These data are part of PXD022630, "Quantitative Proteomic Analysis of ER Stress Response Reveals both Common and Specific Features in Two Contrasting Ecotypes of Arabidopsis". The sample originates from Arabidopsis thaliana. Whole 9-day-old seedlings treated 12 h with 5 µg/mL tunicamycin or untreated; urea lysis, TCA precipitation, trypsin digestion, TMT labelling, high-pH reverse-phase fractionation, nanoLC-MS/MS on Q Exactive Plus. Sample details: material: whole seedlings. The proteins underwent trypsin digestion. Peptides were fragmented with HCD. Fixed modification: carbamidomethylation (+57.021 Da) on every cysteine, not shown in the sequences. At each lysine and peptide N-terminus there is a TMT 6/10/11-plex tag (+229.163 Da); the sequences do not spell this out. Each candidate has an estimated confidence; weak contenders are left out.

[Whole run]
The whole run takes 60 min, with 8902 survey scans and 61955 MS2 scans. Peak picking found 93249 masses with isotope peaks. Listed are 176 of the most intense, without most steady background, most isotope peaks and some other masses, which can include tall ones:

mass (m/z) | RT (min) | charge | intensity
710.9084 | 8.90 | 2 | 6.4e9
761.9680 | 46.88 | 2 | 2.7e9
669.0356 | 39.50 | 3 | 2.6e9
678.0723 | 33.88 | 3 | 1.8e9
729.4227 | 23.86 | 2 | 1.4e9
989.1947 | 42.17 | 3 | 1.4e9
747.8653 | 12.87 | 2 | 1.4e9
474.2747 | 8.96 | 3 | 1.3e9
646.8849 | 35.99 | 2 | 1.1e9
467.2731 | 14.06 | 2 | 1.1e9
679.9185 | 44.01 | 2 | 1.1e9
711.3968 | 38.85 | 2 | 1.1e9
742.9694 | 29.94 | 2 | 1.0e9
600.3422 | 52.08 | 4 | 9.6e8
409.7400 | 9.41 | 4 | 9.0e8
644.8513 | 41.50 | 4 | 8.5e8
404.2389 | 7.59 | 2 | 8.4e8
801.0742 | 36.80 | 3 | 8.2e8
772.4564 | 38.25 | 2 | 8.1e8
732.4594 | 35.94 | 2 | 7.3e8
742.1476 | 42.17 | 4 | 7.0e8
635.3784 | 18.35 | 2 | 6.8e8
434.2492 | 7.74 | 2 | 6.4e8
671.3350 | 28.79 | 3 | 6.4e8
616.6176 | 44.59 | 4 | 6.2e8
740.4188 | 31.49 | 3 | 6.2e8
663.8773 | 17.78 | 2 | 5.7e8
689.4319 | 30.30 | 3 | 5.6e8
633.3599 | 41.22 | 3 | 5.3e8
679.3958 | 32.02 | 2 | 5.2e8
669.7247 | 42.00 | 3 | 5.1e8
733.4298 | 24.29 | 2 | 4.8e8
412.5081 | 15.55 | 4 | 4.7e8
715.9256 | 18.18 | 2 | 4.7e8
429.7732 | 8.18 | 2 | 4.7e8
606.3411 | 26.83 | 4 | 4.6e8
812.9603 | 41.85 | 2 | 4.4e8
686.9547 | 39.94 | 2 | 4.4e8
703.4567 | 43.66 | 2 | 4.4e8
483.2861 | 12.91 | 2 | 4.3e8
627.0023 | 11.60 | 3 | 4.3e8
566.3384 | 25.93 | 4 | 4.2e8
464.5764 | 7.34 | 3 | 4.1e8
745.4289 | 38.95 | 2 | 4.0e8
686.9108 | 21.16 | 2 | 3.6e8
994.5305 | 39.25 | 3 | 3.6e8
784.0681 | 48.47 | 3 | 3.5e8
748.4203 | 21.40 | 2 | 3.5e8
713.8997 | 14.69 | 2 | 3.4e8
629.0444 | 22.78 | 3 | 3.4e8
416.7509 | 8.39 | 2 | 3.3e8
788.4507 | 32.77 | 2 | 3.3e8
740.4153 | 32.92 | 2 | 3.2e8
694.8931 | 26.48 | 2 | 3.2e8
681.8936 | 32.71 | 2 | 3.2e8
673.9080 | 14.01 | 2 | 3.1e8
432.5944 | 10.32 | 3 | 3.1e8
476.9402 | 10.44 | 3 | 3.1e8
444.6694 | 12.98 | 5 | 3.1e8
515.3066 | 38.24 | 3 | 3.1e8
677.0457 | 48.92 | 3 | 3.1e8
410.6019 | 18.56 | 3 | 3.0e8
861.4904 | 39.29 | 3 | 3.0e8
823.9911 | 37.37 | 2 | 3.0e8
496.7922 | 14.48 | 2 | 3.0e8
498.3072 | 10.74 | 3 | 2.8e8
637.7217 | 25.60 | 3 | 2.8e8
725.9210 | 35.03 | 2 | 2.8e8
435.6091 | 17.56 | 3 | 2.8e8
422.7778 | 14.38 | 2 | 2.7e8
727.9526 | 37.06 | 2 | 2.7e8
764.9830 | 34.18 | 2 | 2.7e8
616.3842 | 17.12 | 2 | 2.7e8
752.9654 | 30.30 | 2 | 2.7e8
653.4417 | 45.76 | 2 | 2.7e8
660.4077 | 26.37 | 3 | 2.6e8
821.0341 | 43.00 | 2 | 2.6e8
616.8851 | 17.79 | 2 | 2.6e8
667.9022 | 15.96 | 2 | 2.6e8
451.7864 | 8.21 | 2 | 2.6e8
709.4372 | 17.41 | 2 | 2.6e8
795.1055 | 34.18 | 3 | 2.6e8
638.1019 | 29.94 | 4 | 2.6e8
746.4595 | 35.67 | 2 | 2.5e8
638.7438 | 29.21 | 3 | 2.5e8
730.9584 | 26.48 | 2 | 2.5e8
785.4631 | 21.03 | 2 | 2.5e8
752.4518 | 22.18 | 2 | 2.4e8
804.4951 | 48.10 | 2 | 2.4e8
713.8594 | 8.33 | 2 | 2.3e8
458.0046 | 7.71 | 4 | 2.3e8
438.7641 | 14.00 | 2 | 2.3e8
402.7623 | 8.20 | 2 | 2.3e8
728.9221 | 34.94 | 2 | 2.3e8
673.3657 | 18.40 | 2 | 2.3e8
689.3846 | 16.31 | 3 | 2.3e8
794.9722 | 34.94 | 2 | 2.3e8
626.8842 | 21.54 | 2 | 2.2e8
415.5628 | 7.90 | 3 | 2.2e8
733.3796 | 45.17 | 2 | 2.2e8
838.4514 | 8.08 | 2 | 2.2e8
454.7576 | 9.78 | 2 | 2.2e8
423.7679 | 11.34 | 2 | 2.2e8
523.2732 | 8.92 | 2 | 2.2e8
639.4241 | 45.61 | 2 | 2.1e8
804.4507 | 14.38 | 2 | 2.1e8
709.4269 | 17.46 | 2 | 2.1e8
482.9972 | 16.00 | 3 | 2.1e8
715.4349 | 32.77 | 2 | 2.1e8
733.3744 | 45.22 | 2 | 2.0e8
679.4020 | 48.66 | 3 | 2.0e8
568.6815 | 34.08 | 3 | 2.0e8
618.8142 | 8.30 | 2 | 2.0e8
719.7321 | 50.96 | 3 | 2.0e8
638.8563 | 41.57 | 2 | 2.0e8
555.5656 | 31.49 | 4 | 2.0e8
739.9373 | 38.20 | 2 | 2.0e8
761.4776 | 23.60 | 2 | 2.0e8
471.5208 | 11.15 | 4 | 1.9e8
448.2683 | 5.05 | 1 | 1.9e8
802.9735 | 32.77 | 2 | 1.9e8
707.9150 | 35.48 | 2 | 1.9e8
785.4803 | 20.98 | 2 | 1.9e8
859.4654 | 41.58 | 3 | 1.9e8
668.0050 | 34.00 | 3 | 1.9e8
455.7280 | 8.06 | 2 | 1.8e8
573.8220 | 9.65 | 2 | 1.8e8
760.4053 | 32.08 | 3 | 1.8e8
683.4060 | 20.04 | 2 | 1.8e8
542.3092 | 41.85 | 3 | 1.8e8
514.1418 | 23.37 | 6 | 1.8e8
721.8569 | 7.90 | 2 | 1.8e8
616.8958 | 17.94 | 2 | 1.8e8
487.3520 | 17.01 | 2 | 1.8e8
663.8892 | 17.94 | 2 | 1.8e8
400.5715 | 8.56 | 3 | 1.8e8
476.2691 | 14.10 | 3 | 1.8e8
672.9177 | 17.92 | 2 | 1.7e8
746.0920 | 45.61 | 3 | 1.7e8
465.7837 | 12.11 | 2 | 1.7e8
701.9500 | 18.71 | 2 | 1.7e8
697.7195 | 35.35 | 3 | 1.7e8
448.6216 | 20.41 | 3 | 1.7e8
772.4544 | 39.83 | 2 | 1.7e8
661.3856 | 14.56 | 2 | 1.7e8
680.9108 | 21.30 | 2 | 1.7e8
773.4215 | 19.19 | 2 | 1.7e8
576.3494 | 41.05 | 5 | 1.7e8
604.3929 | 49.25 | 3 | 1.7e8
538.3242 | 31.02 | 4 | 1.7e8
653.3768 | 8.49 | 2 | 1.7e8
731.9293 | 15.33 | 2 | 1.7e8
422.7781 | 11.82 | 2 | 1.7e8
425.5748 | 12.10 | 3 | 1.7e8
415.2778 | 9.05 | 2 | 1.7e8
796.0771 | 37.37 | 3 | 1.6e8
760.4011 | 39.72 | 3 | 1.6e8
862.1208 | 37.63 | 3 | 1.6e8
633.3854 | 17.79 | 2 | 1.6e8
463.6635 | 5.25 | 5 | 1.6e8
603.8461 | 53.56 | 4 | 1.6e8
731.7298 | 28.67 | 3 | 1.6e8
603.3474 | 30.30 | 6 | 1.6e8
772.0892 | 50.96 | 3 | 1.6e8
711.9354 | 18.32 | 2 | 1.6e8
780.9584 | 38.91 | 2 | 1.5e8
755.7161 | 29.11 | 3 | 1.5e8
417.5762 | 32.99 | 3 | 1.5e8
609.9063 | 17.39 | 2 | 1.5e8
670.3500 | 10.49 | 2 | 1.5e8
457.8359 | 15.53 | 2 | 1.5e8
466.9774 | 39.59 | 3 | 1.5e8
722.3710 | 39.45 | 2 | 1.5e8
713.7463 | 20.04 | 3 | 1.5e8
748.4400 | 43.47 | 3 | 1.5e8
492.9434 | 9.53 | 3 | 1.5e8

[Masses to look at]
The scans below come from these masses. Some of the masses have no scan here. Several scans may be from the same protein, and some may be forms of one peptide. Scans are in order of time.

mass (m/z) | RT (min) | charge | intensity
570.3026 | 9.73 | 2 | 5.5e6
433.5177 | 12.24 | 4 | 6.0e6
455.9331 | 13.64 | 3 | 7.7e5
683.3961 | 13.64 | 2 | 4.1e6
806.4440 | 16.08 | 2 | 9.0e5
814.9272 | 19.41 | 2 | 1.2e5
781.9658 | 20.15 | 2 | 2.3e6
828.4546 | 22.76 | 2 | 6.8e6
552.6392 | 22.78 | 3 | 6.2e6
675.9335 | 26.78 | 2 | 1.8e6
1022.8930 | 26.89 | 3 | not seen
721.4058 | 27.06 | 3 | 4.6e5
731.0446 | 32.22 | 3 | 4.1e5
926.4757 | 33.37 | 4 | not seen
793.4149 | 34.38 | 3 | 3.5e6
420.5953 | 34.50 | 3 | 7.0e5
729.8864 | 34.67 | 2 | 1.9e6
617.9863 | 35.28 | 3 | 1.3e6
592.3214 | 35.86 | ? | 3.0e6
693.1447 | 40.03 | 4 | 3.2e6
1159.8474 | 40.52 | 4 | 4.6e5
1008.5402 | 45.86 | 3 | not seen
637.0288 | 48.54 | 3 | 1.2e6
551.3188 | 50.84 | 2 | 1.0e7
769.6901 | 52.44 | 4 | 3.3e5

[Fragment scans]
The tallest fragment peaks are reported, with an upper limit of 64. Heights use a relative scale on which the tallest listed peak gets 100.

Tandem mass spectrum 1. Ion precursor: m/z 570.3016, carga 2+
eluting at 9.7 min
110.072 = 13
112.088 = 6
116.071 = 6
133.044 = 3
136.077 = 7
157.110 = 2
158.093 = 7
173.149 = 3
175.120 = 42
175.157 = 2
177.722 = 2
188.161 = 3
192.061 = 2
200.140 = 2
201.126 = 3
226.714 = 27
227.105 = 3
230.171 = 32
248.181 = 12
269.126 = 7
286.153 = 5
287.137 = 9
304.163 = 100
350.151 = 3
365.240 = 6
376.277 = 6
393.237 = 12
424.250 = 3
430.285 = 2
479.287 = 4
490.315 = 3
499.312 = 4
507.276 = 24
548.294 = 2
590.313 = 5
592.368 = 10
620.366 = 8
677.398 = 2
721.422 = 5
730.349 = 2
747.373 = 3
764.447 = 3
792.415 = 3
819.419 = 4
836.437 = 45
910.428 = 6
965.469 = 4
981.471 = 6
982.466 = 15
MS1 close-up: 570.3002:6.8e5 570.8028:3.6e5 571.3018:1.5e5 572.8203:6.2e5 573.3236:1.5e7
Annotated peaks: 175.12 is y1 | 304.16 is y2 | 747.37 is y6 | 393.24 is b1 | 507.28 is b2 | 620.37 is b3 | 721.42 is b4 | 836.44 is b5 | 965.47 is b6 | 157.11 is y1-H2O | 158.09 is y1-NH3 | 286.15 is y2-H2O | 287.14 is y2-NH3 | 730.35 is y6-NH3 | 819.42 is b5-NH3 | 365.24 is a1 | 479.29 is a2 | 592.37 is a3 | 112.09 is imm(R-NH3) | 136.08 is imm(Y) | 230.17 is cleaved tag
Proposed peptide: YNITDER - 99%
From: Prostaglandin E synthase 2 (C24_LOCUS24223, A0A5S9YBA4)

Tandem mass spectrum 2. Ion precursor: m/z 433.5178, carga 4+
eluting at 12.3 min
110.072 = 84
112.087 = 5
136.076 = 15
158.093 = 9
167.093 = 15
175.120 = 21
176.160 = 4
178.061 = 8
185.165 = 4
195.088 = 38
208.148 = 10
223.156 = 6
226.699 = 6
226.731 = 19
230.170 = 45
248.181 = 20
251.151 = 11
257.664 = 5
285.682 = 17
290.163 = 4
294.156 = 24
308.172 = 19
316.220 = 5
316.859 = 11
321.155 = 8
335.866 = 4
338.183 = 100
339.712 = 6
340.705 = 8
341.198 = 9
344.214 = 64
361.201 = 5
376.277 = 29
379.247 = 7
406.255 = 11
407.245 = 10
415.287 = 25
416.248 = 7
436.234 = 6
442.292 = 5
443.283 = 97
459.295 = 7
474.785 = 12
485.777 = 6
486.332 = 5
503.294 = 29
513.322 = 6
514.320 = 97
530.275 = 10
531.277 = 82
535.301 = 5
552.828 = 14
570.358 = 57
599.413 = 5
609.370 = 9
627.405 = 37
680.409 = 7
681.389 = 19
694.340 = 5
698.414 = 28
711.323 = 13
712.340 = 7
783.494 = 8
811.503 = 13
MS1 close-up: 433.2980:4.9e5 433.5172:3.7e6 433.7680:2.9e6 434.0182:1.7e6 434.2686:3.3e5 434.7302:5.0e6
Annotated peaks: 376.28 is y1 | 570.36 is y3 | 285.68 is y3++ | 698.41 is y4 | 811.50 is y5 | 406.26 is y5++ | 474.79 is y6++ | 316.86 is y6+++ | 503.29 is y7++ | 335.87 is y7+++ | 552.83 is y8++ | 609.37 is y9++ | 344.21 is b1 | 443.28 is b2 | 514.32 is b3 | 627.41 is b4 | 783.49 is b6 | 680.41 is y4-H2O | 681.39 is y4-NH3 | 341.20 is y4-NH3++ | 316.22 is a1 | 415.29 is a2 | 599.41 is a4 | 167.09 is int(GH-CO) | 195.09 is int(GH) | 223.16 is int(HL-CO) | 251.15 is int(HL) | 294.16 is int(VGH) | 308.17 is int(GHL) | 407.25 is int(LVGH) | 436.23 is int(GHLQ) | 110.07 is imm(H) | 230.17 is cleaved tag
Proposed peptide: NVALVGHLQHGK - 90%
From: 110 kDa U5 small nuclear ribonucleoprotein component CLO (CLO, Q9LNC5) (or a close relative)

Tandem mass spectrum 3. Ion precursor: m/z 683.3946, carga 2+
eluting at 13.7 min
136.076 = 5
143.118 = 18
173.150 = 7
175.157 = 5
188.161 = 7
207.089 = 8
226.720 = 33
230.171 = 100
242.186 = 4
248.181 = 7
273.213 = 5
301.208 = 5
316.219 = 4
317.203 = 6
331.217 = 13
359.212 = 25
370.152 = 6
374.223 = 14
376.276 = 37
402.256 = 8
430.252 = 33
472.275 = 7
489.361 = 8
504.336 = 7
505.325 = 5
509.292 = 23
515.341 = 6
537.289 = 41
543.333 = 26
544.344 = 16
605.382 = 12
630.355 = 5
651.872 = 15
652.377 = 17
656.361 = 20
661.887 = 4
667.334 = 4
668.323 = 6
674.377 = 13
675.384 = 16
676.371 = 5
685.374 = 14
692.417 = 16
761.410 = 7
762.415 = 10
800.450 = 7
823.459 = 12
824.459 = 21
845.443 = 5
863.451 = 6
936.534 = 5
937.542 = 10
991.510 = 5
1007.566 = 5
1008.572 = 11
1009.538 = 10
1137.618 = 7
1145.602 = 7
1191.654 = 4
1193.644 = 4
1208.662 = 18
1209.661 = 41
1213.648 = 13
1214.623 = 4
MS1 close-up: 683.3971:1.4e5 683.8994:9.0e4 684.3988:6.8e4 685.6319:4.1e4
Annotated peaks: 376.28 is y1 | 504.34 is y2 | 605.38 is y3 | 692.42 is y4 | 823.46 is y5 | 936.53 is y6 | 1007.57 is y7 | 359.21 is b1 | 430.25 is b2 | 543.33 is b3 | 674.38 is b4 | 761.41 is b5 | 675.38 is y4-NH3 | 656.36 is b4-H2O | 331.22 is a1 | 402.26 is a2 | 515.34 is a3 | 230.17 is cleaved tag | 544.34 is b3 13C
Proposed peptide: EAIMSTQK - 90%
From: Thylakoid lumenal 17.9 kDa protein, chloroplastic (At4g24930, Q9SW33)

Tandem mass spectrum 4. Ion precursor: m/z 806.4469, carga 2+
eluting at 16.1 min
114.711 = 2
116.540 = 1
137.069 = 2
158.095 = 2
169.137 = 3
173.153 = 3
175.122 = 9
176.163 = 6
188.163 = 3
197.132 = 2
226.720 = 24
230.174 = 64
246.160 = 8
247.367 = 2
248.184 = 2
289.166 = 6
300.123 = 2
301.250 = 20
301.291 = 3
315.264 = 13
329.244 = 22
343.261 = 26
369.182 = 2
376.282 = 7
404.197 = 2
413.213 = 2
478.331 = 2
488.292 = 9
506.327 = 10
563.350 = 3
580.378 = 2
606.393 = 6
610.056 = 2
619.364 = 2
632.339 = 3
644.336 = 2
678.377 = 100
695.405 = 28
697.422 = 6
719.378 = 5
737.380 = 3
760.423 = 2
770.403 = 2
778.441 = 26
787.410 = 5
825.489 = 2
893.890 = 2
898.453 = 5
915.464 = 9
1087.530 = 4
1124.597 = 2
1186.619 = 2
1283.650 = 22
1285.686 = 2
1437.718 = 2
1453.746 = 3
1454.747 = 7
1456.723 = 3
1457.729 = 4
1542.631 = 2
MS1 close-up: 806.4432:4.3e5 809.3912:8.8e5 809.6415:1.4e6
Annotated peaks: 175.12 is y1 | 246.16 is y2 | 488.29 is y4 | 787.41 is y7 | 915.46 is y8 | 1087.53 is y10 | 1283.65 is y12 | 329.24 is b1 | 697.42 is b5 | 825.49 is b6 | 1124.60 is b9 | 158.10 is y1-NH3 | 898.45 is y8-NH3 | 301.25 is a1 | 300.12 is int(PSD) | 369.18 is int(PVGD) | 413.21 is int(PSDI) | 230.17 is cleaved tag
Proposed peptide: VPVGDQPSDIEAR - 99%
From: Dynamin-related protein 3B (DRP3B, Q8LFT2) (or a close relative)

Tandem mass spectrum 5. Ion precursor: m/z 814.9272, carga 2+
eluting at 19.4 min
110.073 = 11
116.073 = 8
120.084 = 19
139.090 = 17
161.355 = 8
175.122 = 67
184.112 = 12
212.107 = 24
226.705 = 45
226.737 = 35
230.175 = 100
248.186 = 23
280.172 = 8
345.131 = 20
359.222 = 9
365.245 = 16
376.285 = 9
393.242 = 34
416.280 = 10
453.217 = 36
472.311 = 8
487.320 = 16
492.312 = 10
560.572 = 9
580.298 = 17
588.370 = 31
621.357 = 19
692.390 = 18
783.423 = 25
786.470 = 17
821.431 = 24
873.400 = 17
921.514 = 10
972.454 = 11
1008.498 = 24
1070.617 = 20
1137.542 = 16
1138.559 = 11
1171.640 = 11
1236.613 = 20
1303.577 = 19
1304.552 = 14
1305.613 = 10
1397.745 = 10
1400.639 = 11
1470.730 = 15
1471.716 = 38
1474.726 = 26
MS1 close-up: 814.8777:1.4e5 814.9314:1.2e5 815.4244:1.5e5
Annotated peaks: 175.12 is y1 | 580.30 is y6 | 1008.50 is y10 | 1137.54 is y11 | 1236.61 is y12 | 393.24 is b1 | 492.31 is b2 | 621.36 is b3 | 692.39 is b4 | 821.43 is b5 | 365.25 is a1 | 120.08 is imm(F) | 230.18 is cleaved tag | 1138.56 is y11 13C
Proposed peptide: YVEAEVEGGGFSR - 99%
From: Thylakoid lumenal 17.9 kDa protein, chloroplastic (At4g24930, Q9SW33)

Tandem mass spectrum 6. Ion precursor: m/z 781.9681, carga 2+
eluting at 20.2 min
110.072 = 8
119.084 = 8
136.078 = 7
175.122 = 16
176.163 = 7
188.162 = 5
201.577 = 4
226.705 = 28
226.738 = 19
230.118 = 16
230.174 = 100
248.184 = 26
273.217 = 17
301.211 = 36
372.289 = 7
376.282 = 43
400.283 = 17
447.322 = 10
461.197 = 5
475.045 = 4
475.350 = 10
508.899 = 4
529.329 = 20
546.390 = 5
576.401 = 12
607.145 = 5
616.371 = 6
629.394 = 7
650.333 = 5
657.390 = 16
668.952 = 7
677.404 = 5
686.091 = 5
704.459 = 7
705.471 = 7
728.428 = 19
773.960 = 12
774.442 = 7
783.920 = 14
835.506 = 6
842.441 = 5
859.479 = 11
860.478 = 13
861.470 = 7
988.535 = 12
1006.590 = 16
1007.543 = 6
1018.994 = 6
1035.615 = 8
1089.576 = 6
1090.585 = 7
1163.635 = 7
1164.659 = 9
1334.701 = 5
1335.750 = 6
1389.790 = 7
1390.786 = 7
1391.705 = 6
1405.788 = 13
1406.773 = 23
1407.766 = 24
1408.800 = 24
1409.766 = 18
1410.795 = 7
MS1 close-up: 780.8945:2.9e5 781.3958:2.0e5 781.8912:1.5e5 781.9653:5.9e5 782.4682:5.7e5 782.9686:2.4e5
Annotated peaks: 376.28 is y1 | 475.35 is y2 | 576.40 is y3 | 704.46 is y4 | 835.51 is y5 | 1163.64 is y8 | 301.21 is b1 | 400.28 is b2 | 529.33 is b3 | 657.39 is b4 | 728.43 is b5 | 859.48 is b6 | 842.44 is b6-NH3 | 273.22 is a1 | 372.29 is a2 | 629.39 is a4 | 230.17 is cleaved tag
Proposed peptide: AVEQAMQTVK - 99%
From: Dynamin-related protein 3B (DRP3B, Q8LFT2)

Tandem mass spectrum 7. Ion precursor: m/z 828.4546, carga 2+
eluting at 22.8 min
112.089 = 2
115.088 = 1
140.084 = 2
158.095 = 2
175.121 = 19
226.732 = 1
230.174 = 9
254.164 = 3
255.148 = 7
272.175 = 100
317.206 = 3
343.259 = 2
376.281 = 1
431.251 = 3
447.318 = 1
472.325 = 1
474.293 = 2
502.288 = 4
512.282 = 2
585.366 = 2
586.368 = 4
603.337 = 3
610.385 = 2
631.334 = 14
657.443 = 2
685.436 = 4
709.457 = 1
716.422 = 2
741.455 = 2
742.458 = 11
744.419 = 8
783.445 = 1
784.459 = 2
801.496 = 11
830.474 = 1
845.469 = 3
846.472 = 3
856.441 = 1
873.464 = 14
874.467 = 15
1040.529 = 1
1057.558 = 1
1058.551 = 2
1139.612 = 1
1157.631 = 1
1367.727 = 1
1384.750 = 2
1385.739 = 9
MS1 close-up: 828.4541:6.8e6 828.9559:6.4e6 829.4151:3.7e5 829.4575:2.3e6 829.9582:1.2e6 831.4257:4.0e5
Annotated peaks: 175.12 is y1 | 272.18 is y2 | 783.45 is y7 | 317.21 is b1 | 431.25 is b2 | 502.29 is b3 | 631.33 is b4 | 744.42 is b5 | 873.46 is b6 | 1057.56 is b8 | 158.10 is y1-NH3 | 254.16 is y2-H2O | 255.15 is y2-NH3 | 856.44 is b6-NH3 | 1040.53 is b8-NH3 | 474.29 is a3 | 603.34 is a4 | 716.42 is a5 | 845.47 is a6 | 512.28 is int(PSVLD) | 112.09 is imm(R-NH3) | 230.17 is cleaved tag | 846.47 is a6 13C | 874.47 is b6 13C
Proposed peptide: SNAELEPSVLDPR - 99%
From: Nitrate reductase [NADH] 2 (NIA2, P11035)

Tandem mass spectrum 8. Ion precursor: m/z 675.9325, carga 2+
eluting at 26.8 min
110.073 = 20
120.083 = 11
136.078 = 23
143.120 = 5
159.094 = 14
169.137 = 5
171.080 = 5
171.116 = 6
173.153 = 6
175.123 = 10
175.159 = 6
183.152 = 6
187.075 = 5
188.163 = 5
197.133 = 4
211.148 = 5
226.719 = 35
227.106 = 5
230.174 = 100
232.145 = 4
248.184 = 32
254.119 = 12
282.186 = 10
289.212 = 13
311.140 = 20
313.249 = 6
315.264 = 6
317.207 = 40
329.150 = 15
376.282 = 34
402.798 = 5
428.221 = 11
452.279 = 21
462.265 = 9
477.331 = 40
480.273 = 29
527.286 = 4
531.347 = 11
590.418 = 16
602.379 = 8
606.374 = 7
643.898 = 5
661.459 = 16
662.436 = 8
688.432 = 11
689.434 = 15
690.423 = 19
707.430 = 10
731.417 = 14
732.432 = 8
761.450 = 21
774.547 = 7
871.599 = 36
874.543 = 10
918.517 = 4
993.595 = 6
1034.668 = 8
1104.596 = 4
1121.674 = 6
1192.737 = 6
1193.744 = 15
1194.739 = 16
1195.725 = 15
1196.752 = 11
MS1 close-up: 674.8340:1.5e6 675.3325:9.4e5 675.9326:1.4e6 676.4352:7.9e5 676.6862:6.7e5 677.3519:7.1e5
Annotated peaks: 376.28 is y1 | 477.33 is y2 | 590.42 is y3 | 661.46 is y4 | 774.55 is y5 | 871.60 is y6 | 1034.67 is y7 | 317.21 is b1 | 480.27 is b2 | 690.42 is b4 | 761.45 is b5 | 874.54 is b6 | 462.27 is b2-H2O | 289.21 is a1 | 452.28 is a2 | 282.19 is int(PLA) | 136.08 is imm(Y) | 230.17 is cleaved tag
Proposed peptide: SYPLAITK - 99%
From: 110 kDa U5 small nuclear ribonucleoprotein component CLO (CLO, Q9LNC5) (or a close relative)

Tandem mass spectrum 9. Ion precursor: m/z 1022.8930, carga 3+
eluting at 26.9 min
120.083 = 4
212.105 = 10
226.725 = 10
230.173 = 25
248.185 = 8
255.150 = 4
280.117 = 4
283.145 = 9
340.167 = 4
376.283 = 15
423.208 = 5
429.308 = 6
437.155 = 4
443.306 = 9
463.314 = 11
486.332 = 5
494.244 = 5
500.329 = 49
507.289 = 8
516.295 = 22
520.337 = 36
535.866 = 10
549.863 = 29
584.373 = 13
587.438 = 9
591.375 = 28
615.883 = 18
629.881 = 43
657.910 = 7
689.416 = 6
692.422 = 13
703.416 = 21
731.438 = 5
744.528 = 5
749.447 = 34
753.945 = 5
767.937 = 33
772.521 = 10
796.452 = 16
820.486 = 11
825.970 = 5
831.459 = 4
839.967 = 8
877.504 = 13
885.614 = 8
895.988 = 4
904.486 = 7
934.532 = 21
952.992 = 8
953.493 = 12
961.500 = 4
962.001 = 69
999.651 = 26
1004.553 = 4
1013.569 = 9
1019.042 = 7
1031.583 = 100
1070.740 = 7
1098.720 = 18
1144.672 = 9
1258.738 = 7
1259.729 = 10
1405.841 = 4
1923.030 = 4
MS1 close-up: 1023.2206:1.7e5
Annotated peaks: 376.28 is y1 | 463.31 is y2 | 520.34 is y3 | 591.38 is y4 | 692.42 is y5 | 749.45 is y6 | 820.49 is y7 | 877.50 is y8 | 934.53 is y9 | 1031.58 is y10 | 516.30 is y10++ | 1144.67 is y11 | 587.44 is b1 | 772.52 is b4 | 443.31 is b5++ | 999.65 is b6 | 500.33 is b6++ | 1098.72 is b7 | 549.86 is b7++ | 629.88 is b8++ | 703.42 is b9++ | 767.94 is b10++ | 796.45 is b11++ | 839.97 is b12++ | 904.49 is b13++ | 962.00 is b14++ | 731.44 is y6-H2O | 1013.57 is y10-H2O | 507.29 is y10-H2O++ | 831.46 is b12-NH3++ | 952.99 is b14-H2O++ | 953.49 is b14-NH3++ | 744.53 is a4 | 212.11 is int(PGG) | 283.15 is int(PGGA) | 340.17 is int(PGGAG) | 437.16 is int(CFE) | 120.08 is imm(F) | 230.17 is cleaved tag
Proposed peptide: KGGALNVCFEGSEDLPGGAGTAGSK - 99%
From: Nitrate reductase [NADH] 2 (NIA2, P11035)

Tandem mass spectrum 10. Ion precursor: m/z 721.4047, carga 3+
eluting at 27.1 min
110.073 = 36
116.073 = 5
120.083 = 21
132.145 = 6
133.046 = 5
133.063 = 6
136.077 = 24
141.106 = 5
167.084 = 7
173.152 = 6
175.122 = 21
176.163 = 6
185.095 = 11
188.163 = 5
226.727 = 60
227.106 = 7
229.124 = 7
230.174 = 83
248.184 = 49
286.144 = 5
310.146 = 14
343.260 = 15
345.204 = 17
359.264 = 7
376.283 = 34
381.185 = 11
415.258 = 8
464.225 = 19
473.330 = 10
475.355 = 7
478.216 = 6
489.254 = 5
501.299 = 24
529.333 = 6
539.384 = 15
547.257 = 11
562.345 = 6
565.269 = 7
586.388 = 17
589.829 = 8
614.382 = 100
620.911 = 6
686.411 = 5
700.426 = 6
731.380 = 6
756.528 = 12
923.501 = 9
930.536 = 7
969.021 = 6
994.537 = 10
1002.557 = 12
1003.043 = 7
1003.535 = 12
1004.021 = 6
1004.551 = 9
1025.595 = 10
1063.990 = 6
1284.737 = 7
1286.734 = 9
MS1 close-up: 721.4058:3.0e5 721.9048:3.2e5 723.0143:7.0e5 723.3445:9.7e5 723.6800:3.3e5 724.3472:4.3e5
Annotated peaks: no ion series assigned
Proposed peptide: unassigned

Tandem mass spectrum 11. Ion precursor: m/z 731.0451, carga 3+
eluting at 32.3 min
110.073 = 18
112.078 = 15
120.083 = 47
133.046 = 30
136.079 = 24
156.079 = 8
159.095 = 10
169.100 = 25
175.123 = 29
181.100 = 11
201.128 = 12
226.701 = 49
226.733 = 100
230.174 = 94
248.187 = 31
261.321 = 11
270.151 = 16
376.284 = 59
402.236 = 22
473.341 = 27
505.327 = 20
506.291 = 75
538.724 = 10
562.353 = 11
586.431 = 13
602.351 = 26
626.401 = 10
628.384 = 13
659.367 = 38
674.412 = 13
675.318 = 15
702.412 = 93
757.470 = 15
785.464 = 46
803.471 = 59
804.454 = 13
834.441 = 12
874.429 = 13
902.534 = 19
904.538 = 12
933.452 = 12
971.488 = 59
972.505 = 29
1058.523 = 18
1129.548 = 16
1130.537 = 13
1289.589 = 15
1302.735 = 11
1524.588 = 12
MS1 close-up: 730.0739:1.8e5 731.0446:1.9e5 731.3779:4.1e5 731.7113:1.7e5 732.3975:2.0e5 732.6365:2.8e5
Annotated peaks: 175.12 is y1 | 675.32 is y5 | 874.43 is y7 | 971.49 is y8 | 1058.52 is y9 | 1129.55 is y10 | 1289.59 is y11 | 506.29 is b2 | 702.41 is b4 | 803.47 is b5 | 902.53 is b6 | 785.46 is b5-H2O | 674.41 is a4 | 120.08 is imm(F) | 133.05 is imm(C(cam)) | 159.10 is imm(W) | 230.17 is cleaved tag | 972.51 is y8 13C | 1130.54 is y10 13C
Proposed peptide: FEPVTVCASPAQWENAR - 99%
From: Agmatine deiminase (AIH, Q8GWW7)

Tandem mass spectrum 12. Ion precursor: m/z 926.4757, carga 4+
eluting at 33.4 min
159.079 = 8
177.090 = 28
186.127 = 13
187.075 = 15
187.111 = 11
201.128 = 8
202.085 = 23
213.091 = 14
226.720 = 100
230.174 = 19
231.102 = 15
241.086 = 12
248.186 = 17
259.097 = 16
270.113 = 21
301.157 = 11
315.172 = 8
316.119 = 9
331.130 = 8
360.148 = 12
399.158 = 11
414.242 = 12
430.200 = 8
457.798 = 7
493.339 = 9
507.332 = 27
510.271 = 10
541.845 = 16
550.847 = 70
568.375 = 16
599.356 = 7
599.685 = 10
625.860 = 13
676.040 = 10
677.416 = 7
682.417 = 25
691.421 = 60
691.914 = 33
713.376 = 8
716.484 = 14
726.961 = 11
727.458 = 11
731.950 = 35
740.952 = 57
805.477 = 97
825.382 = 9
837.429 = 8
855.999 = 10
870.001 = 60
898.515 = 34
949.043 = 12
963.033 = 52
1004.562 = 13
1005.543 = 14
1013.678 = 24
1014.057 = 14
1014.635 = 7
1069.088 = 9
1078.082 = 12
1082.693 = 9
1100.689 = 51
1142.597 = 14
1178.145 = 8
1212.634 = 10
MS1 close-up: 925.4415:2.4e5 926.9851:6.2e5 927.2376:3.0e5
Annotated peaks: 177.09 is y2 | 716.48 is b2 | 457.80 is b4++ | 507.33 is b5++ | 1100.69 is b6 | 550.85 is b6++ | 691.42 is b9++ | 740.95 is b10++ | 805.48 is b11++ | 870.00 is b12++ | 898.52 is b13++ | 963.03 is b14++ | 1078.08 is b16++ | 1142.60 is b17++ | 159.08 is y2-H2O | 1082.69 is b6-H2O | 541.85 is b6-H2O++ | 682.42 is b9-H2O++ | 731.95 is b10-H2O++ | 1004.56 is b15-H2O++ | 1069.09 is b16-H2O++ | 1212.63 is b19-H2O++ | 187.08 is int(EG) | 187.11 is int(VS) | 201.13 is int(TV) | 202.09 is int(SN) | 213.09 is int(ET-H2O) | 231.10 is int(ET) | 241.09 is int(EE-H2O) | 259.10 is int(EE) | 301.16 is int(SNV) | 315.17 is int(LSN) | 316.12 is int(EEG) | 331.13 is int(ESN) | 360.15 is int(ETE) | 414.24 is int(VLSN) | 430.20 is int(SNEV) | 510.27 is int(PPSVE) | 230.17 is cleaved tag | 691.91 is b9++ 13C
Proposed peptide: EKPTVSPPSVEEGETEEASLESNEVLSNVSA - 99%
From: RNA-binding protein CP33, chloroplastic (CP33, Q39061)

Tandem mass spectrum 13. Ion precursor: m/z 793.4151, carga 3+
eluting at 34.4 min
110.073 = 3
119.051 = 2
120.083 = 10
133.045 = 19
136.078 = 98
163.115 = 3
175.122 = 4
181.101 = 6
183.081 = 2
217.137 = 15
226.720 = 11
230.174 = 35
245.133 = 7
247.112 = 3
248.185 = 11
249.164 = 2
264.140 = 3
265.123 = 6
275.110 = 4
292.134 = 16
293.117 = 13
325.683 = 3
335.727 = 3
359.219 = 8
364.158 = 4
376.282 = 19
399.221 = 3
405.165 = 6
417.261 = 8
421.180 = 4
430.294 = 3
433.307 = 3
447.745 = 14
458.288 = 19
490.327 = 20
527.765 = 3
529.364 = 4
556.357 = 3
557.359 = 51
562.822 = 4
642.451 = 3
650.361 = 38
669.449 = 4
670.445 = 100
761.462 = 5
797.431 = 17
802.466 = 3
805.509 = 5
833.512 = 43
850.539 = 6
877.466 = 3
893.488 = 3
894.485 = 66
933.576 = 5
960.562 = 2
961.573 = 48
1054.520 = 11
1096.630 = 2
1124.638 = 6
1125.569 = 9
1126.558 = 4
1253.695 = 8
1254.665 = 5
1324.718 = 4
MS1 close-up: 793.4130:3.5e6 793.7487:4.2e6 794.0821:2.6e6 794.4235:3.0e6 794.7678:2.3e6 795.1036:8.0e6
Annotated peaks: 376.28 is y1 | 490.33 is y2 | 650.36 is y3 | 325.68 is y3++ | 797.43 is y4 | 399.22 is y4++ | 894.49 is y5 | 447.75 is y5++ | 1054.52 is y6 | 527.77 is y6++ | 359.22 is b1 | 458.29 is b2 | 557.36 is b3 | 670.45 is b4 | 833.51 is b5 | 961.57 is b6 | 1124.64 is b7 | 1324.72 is b9 | 877.47 is y5-NH3 | 430.29 is a2 | 529.36 is a3 | 642.45 is a4 | 805.51 is a5 | 933.58 is a6 | 1096.63 is a7 | 217.14 is int(PF-CO) | 245.13 is int(PF) | 264.14 is int(YQ-CO) | 265.12 is int(YE-CO) | 275.11 is int(YE-H2O) | 292.13 is int(YQ) | 293.12 is int(YE) | 364.16 is int(YEA) | 405.17 is int(CPF) | 421.18 is int(QYE) | 120.08 is imm(F) | 133.05 is imm(C(cam)) | 136.08 is imm(Y) | 230.17 is cleaved tag
Proposed peptide: EVVLYQYEACPFCNK - 99%
From: Prostaglandin E synthase 2 (C24_LOCUS24223, A0A5S9YBA4)

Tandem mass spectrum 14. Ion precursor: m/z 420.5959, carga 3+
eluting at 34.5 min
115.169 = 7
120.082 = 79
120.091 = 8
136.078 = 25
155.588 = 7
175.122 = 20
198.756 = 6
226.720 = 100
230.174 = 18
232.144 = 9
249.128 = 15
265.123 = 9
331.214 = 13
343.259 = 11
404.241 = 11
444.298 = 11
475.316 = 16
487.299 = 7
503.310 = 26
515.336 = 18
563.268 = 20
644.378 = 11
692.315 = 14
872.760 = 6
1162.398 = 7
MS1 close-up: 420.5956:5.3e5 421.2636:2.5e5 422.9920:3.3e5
Annotated peaks: 175.12 is y1 | 232.14 is y2 | 331.21 is y3 | 444.30 is y4 | 515.34 is y5 | 644.38 is y6 | 404.24 is b2 | 503.31 is b3 | 475.32 is a3 | 230.17 is cleaved tag
Proposed peptide: SSVLEALVGR - 99%
From: Dynamin-related protein 3B (DRP3B, Q8LFT2) (or a close relative)

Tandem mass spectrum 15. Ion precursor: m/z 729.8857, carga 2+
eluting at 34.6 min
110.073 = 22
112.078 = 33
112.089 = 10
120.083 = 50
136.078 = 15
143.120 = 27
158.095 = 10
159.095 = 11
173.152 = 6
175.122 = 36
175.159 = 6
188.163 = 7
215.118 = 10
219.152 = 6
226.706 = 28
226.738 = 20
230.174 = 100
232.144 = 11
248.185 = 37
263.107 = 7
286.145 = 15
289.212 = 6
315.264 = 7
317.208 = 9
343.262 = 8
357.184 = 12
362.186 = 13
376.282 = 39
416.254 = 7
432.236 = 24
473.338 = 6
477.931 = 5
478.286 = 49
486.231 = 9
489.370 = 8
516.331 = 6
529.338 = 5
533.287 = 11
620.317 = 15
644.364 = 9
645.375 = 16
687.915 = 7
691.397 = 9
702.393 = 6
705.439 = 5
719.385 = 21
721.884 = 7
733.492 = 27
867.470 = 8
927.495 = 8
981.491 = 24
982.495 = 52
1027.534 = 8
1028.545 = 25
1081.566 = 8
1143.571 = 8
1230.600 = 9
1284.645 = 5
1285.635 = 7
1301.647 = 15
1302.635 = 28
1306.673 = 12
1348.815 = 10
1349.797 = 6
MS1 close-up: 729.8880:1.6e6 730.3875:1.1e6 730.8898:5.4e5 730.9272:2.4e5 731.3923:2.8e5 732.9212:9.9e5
Annotated peaks: 175.12 is y1 | 232.14 is y2 | 478.29 is y4 | 1027.53 is y9 | 317.21 is b1 | 432.24 is b2 | 533.29 is b3 | 620.32 is b4 | 719.39 is b5 | 981.49 is b7 | 1284.65 is b10 | 158.10 is y1-NH3 | 215.12 is y2-NH3 | 362.19 is y3-NH3 | 289.21 is a1 | 691.40 is a5 | 112.09 is imm(R-NH3) | 120.08 is imm(F) | 230.17 is cleaved tag | 1285.64 is b10 13C
Proposed peptide: SDTSVFDVFGR - 99%
From: 110 kDa U5 small nuclear ribonucleoprotein component CLO (CLO, Q9LNC5) (or a close relative)

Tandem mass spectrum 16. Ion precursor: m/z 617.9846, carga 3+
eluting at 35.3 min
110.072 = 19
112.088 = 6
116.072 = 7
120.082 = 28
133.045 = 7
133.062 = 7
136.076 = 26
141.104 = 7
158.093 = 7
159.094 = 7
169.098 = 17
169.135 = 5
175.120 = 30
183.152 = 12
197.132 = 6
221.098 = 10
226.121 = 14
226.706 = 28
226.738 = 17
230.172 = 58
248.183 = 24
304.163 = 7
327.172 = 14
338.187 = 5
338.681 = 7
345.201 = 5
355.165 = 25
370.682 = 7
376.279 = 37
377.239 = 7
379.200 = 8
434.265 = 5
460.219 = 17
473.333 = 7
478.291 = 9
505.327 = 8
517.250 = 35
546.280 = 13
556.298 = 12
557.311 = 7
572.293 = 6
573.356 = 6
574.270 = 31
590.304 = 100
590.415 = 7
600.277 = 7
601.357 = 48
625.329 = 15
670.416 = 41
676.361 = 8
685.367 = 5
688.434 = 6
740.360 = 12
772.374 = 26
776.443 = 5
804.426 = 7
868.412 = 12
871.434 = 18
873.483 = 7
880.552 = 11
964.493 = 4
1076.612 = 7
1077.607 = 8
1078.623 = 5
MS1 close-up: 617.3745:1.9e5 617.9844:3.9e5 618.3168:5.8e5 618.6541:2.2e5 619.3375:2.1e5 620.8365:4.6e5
Annotated peaks: 175.12 is y1 | 338.19 is y2 | 556.30 is y4 | 772.37 is y6 | 871.43 is y7 | 377.24 is b1 | 478.29 is b2 | 625.33 is b3 | 740.36 is b4 | 868.41 is b5 | 158.09 is y1-NH3 | 676.36 is b4-CH4SO | 804.43 is b5-CH4SO | 964.49 is b6-NH3 | 112.09 is imm(R-NH3) | 120.08 is imm(F) | 136.08 is imm(Y) | 230.17 is cleaved tag | 557.31 is y4 13C
Proposed peptide: FTM[Oxidation]DQLVSEFAYR - 99%
From: Nitrate reductase [NADH] 2 (NIA2, P11035)

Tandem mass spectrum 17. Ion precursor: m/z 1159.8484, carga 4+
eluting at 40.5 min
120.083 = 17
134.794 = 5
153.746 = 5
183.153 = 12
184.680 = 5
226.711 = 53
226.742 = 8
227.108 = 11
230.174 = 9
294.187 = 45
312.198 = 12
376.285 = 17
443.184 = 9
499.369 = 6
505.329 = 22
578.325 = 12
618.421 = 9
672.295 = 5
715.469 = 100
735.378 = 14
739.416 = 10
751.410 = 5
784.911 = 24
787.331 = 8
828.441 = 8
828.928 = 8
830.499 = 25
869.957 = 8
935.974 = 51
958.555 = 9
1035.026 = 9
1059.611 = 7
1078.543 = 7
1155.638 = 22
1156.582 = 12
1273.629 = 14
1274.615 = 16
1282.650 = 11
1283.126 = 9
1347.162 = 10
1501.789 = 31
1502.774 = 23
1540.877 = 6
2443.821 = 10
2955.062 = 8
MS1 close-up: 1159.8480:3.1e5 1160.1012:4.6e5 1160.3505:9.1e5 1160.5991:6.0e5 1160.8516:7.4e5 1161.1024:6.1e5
Annotated peaks: 376.29 is y1 | 505.33 is y2 | 618.42 is y3 | 715.47 is y4 | 830.50 is y5 | 958.56 is y6 | 1059.61 is y7 | 1501.79 is y11 | 751.41 is y11++ | 499.37 is b2 | 1155.64 is b8 | 578.33 is b8++ | 735.38 is b11++ | 784.91 is b12++ | 828.44 is b13++ | 935.97 is b15++ | 1035.03 is b17++ | 1078.54 is b18++ | 1282.65 is b22++ | 739.42 is b4-NH3 | 869.96 is b14-H2O++ | 1156.58 is b20-H2O++ | 1273.63 is b22-H2O++ | 1347.16 is b23-H2O++ | 1502.77 is b26-H2O++ | 227.11 is int(PE) | 294.19 is int(PLT-H2O) | 312.20 is int(PLT) | 443.18 is int(PETD) | 672.30 is int(PETDTQ) | 120.08 is imm(F) | 230.17 is cleaved tag
Proposed peptide: IRPCPSTNPGCVSTNPTSSSFSFPLTIPETDTQDPIEK - 90%
From: Thylakoid lumenal 17.9 kDa protein, chloroplastic (At4g24930, Q9SW33)

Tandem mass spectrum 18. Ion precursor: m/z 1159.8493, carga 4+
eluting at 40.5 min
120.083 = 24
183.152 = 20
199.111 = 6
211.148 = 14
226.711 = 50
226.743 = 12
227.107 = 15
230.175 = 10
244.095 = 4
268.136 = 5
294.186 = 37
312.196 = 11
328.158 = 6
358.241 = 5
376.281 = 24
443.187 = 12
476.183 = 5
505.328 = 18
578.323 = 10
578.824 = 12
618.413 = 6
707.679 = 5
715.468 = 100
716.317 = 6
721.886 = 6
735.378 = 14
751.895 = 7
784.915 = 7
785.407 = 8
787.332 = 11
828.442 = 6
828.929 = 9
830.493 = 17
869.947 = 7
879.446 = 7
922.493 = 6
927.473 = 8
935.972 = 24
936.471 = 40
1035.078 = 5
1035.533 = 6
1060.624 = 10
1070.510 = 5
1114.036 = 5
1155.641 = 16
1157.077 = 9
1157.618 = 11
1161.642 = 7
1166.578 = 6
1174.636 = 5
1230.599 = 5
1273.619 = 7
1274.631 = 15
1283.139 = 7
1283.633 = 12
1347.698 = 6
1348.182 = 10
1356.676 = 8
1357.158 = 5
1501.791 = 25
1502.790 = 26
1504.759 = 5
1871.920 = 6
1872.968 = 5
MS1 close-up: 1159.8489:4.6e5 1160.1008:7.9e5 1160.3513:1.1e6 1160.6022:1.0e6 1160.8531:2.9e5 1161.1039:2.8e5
The same precursor as scan 17 and at about the same time. Recurring here: scan 17's b13++, b15++, y1, y2, y3, y4, y5 and y11.
Annotated peaks: 376.28 is y1 | 505.33 is y2 | 618.41 is y3 | 715.47 is y4 | 358.24 is y4++ | 830.49 is y5 | 1174.64 is y8 | 1501.79 is y11 | 1155.64 is b8 | 578.32 is b8++ | 735.38 is b11++ | 784.92 is b12++ | 828.44 is b13++ | 935.97 is b15++ | 1157.62 is y8-NH3 | 578.82 is y8-H2O++ | 869.95 is b14-H2O++ | 927.47 is b15-NH3++ | 1157.08 is b20-NH3++ | 1230.60 is b21-NH3++ | 1273.62 is b22-H2O++ | 183.15 is int(PL-CO) | 199.11 is int(PT) | 211.15 is int(PL) | 227.11 is int(PE) | 244.10 is int(QD) | 294.19 is int(PLT-H2O) | 312.20 is int(PLT) | 328.16 is int(PET) | 443.19 is int(PETD) | 120.08 is imm(F) | 230.18 is cleaved tag | 785.41 is b12++ 13C | 936.47 is b15++ 13C | 1502.79 is y11 13C
Proposed peptide: IRPCPSTNPGCVSTNPTSSSFSFPLTIPETDTQDPIEK - 90%
From: Thylakoid lumenal 17.9 kDa protein, chloroplastic (At4g24930, Q9SW33)

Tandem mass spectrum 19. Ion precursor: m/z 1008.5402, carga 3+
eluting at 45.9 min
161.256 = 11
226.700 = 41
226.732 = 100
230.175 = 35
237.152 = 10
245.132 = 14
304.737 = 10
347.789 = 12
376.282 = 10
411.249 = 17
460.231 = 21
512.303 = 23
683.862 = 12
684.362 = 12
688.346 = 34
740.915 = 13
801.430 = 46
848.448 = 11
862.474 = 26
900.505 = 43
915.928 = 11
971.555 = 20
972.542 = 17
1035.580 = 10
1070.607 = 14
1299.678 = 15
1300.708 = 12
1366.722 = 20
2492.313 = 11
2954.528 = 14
Annotated peaks: no ion series assigned
Proposed peptide: unidentified

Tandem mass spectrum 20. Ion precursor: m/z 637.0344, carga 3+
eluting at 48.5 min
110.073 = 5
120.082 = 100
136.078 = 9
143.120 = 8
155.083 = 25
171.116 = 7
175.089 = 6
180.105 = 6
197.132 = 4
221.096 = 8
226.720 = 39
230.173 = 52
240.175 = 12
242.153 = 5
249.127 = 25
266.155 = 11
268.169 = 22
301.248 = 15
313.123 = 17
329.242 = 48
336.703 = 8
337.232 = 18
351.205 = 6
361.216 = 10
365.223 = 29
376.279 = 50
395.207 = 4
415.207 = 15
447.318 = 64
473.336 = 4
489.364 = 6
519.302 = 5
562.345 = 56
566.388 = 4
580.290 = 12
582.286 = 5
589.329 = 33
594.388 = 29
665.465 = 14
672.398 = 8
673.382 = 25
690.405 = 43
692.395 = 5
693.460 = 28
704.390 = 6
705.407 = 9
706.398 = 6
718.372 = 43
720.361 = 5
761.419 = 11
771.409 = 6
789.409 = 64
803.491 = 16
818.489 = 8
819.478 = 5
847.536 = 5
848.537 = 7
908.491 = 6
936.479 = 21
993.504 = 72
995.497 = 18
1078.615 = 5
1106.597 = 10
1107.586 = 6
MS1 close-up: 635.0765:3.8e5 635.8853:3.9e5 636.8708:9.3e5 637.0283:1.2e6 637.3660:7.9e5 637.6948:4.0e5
Annotated peaks: 376.28 is y1 | 447.32 is y2 | 562.35 is y3 | 690.41 is y4 | 803.49 is y5 | 361.22 is b1 | 589.33 is b3 | 718.37 is b4 | 789.41 is b5 | 936.48 is b6 | 993.50 is b7 | 1106.60 is b8 | 672.40 is y4-H2O | 673.38 is y4-NH3 | 336.70 is y4-H2O++ | 761.42 is a5 | 908.49 is a6 | 143.12 is int(GI-CO) | 171.12 is int(GI) | 242.15 is int(LQ) | 120.08 is imm(F) | 230.17 is cleaved tag | 1107.59 is b8 13C
Proposed peptide: MLDEAFGILQDAK - 99%
From: Pentatricopeptide repeat-containing protein MRL1, chloroplastic (MRL1, Q0WLC6)

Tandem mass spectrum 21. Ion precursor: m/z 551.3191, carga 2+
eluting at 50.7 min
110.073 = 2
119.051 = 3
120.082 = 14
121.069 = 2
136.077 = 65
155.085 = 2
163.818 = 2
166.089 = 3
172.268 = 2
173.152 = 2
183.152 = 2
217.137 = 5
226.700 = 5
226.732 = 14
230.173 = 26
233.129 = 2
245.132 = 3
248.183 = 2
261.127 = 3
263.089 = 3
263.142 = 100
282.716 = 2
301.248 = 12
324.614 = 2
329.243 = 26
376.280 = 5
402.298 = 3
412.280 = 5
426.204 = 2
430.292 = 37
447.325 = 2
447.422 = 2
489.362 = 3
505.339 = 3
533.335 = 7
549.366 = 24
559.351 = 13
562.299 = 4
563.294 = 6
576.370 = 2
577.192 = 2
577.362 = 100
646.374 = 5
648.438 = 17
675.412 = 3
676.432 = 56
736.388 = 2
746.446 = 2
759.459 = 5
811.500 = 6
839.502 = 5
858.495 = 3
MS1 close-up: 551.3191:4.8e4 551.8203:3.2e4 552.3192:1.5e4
Annotated peaks: 166.09 is y1 | 263.14 is y2 | 426.20 is y3 | 329.24 is b1 | 430.29 is b2 | 577.36 is b3 | 676.43 is b4 | 839.50 is b5 | 245.13 is y2-H2O | 412.28 is b2-H2O | 559.35 is b3-H2O | 301.25 is a1 | 402.30 is a2 | 549.37 is a3 | 648.44 is a4 | 811.50 is a5 | 233.13 is int(YP-CO) | 261.13 is int(YP) | 120.08 is imm(F) | 136.08 is imm(Y) | 230.17 is cleaved tag
Proposed peptide: VTFVYPF - 99%
From: Thylakoid lumenal 17.9 kDa protein, chloroplastic (At4g24930, Q9SW33)

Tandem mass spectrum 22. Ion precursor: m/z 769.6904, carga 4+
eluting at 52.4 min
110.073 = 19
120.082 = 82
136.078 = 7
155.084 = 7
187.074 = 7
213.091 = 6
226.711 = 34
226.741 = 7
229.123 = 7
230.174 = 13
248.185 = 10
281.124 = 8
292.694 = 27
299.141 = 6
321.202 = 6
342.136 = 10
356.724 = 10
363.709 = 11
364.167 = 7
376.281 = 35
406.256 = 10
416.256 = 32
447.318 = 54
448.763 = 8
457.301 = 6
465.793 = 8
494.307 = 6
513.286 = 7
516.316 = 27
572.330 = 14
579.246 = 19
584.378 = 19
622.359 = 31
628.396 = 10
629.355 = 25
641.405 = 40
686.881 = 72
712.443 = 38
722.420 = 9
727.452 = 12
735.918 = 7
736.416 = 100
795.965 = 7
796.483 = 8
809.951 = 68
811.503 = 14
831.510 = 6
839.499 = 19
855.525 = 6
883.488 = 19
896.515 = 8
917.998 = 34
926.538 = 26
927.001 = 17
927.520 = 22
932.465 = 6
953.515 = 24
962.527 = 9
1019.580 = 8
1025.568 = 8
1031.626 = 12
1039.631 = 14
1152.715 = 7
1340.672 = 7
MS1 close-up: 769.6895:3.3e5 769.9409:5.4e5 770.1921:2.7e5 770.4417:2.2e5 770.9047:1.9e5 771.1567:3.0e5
Annotated peaks: 376.28 is y1 | 447.32 is y2 | 584.38 is y3 | 292.69 is y3++ | 641.41 is y4 | 321.20 is y4++ | 712.44 is y5 | 356.72 is y5++ | 811.50 is y6 | 406.26 is y6++ | 926.54 is y7 | 1039.63 is y8 | 1152.72 is y9 | 831.51 is b3 | 416.26 is b3++ | 465.79 is b4++ | 1031.63 is b5 | 516.32 is b5++ | 622.36 is b7++ | 686.88 is b8++ | 736.42 is b9++ | 809.95 is b10++ | 883.49 is b11++ | 927.00 is b12++ | 962.53 is b13++ | 918.00 is b12-H2O++ | 953.52 is b13-H2O++ | 213.09 is int(PD) | 229.12 is int(EV) | 342.14 is int(PDE) | 110.07 is imm(H) | 120.08 is imm(F) | 230.17 is cleaved tag
Proposed peptide: EKDVTPDEVFFSALIDVAGHAK - 99%
From: Pentatricopeptide repeat-containing protein MRL1, chloroplastic (MRL1, Q0WLC6)

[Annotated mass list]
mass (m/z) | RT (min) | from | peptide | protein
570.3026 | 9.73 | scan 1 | YNITDER | Prostaglandin E synthase 2 (A0A5S9YBA4)
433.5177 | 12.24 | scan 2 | NVALVGHLQHGK | CLO (or a close relative)
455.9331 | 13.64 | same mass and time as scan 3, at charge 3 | EAIMSTQK | At4g24930
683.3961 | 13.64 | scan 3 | EAIMSTQK | At4g24930
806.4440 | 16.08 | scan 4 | VPVGDQPSDIEAR | DRP3B (or a close relative)
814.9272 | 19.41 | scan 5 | YVEAEVEGGGFSR | At4g24930
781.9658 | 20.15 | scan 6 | AVEQAMQTVK | DRP3B
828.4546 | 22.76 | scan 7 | SNAELEPSVLDPR | NIA2
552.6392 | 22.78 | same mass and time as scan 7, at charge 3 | SNAELEPSVLDPR | NIA2
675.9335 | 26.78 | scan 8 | SYPLAITK | CLO (or a close relative)
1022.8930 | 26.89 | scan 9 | KGGALNVCFEGSEDLPGGAGTAGSK | NIA2
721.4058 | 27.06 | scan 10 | unknown | -
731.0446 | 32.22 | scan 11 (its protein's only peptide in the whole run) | FEPVTVCASPAQWENAR | AIH (rests on one peptide)
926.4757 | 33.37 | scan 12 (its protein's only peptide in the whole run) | EKPTVSPPSVEEGETEEASLESNEVLSNVSA | CP33 (rests on one peptide)
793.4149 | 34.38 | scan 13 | EVVLYQYEACPFCNK | Prostaglandin E synthase 2 (A0A5S9YBA4)
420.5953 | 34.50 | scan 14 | SSVLEALVGR | DRP3B (or a close relative)
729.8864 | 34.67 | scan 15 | SDTSVFDVFGR | CLO (or a close relative)
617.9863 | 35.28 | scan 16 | FTM[Oxidation]DQLVSEFAYR | NIA2
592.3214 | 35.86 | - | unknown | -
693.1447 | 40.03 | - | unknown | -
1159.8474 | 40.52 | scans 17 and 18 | IRPCPSTNPGCVSTNPTSSSFSFPLTIPETDTQDPIEK | At4g24930
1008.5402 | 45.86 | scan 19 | unknown | -
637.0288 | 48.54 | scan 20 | MLDEAFGILQDAK | MRL1
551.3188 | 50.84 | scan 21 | VTFVYPF | At4g24930
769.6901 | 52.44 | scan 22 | EKDVTPDEVFFSALIDVAGHAK | MRL1

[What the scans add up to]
- Scans 1 and 13: 2 peptides of Prostaglandin E synthase 2 (C24_LOCUS24223, A0A5S9YBA4). These scans cover residues 87-101 and 236-242 of its 816 residues.
- Scans 2, 8 and 15: 3 peptides of 110 kDa U5 small nuclear ribonucleoprotein component CLO (CLO, Q9LNC5). These scans cover residues 140-151, 499-509 and 627-634 of its 987 residues. Each could also come from a close relative.
- Scans 3, 5, 17, 18 and 21: 4 peptides of Thylakoid lumenal 17.9 kDa protein, chloroplastic (At4g24930, Q9SW33). These scans cover residues 92-129, 132-139, 154-166 and 187-193 of its 225 residues.
- Scans 4, 6 and 14: 3 peptides of Dynamin-related protein 3B (DRP3B, Q8LFT2). These scans cover residues 57-66, 164-176 and 520-529 of its 780 residues. 2 of the peptides could also come from a close relative.
- Scans 7, 9 and 16: 3 peptides of Nitrate reductase [NADH] 2 (NIA2, P11035). These scans cover residues 84-96, 171-183 and 238-262 of its 917 residues.
- Scans 20 and 22: 2 peptides of Pentatricopeptide repeat-containing protein MRL1, chloroplastic (MRL1, Q0WLC6). These scans cover residues 672-706 of its 1089 residues.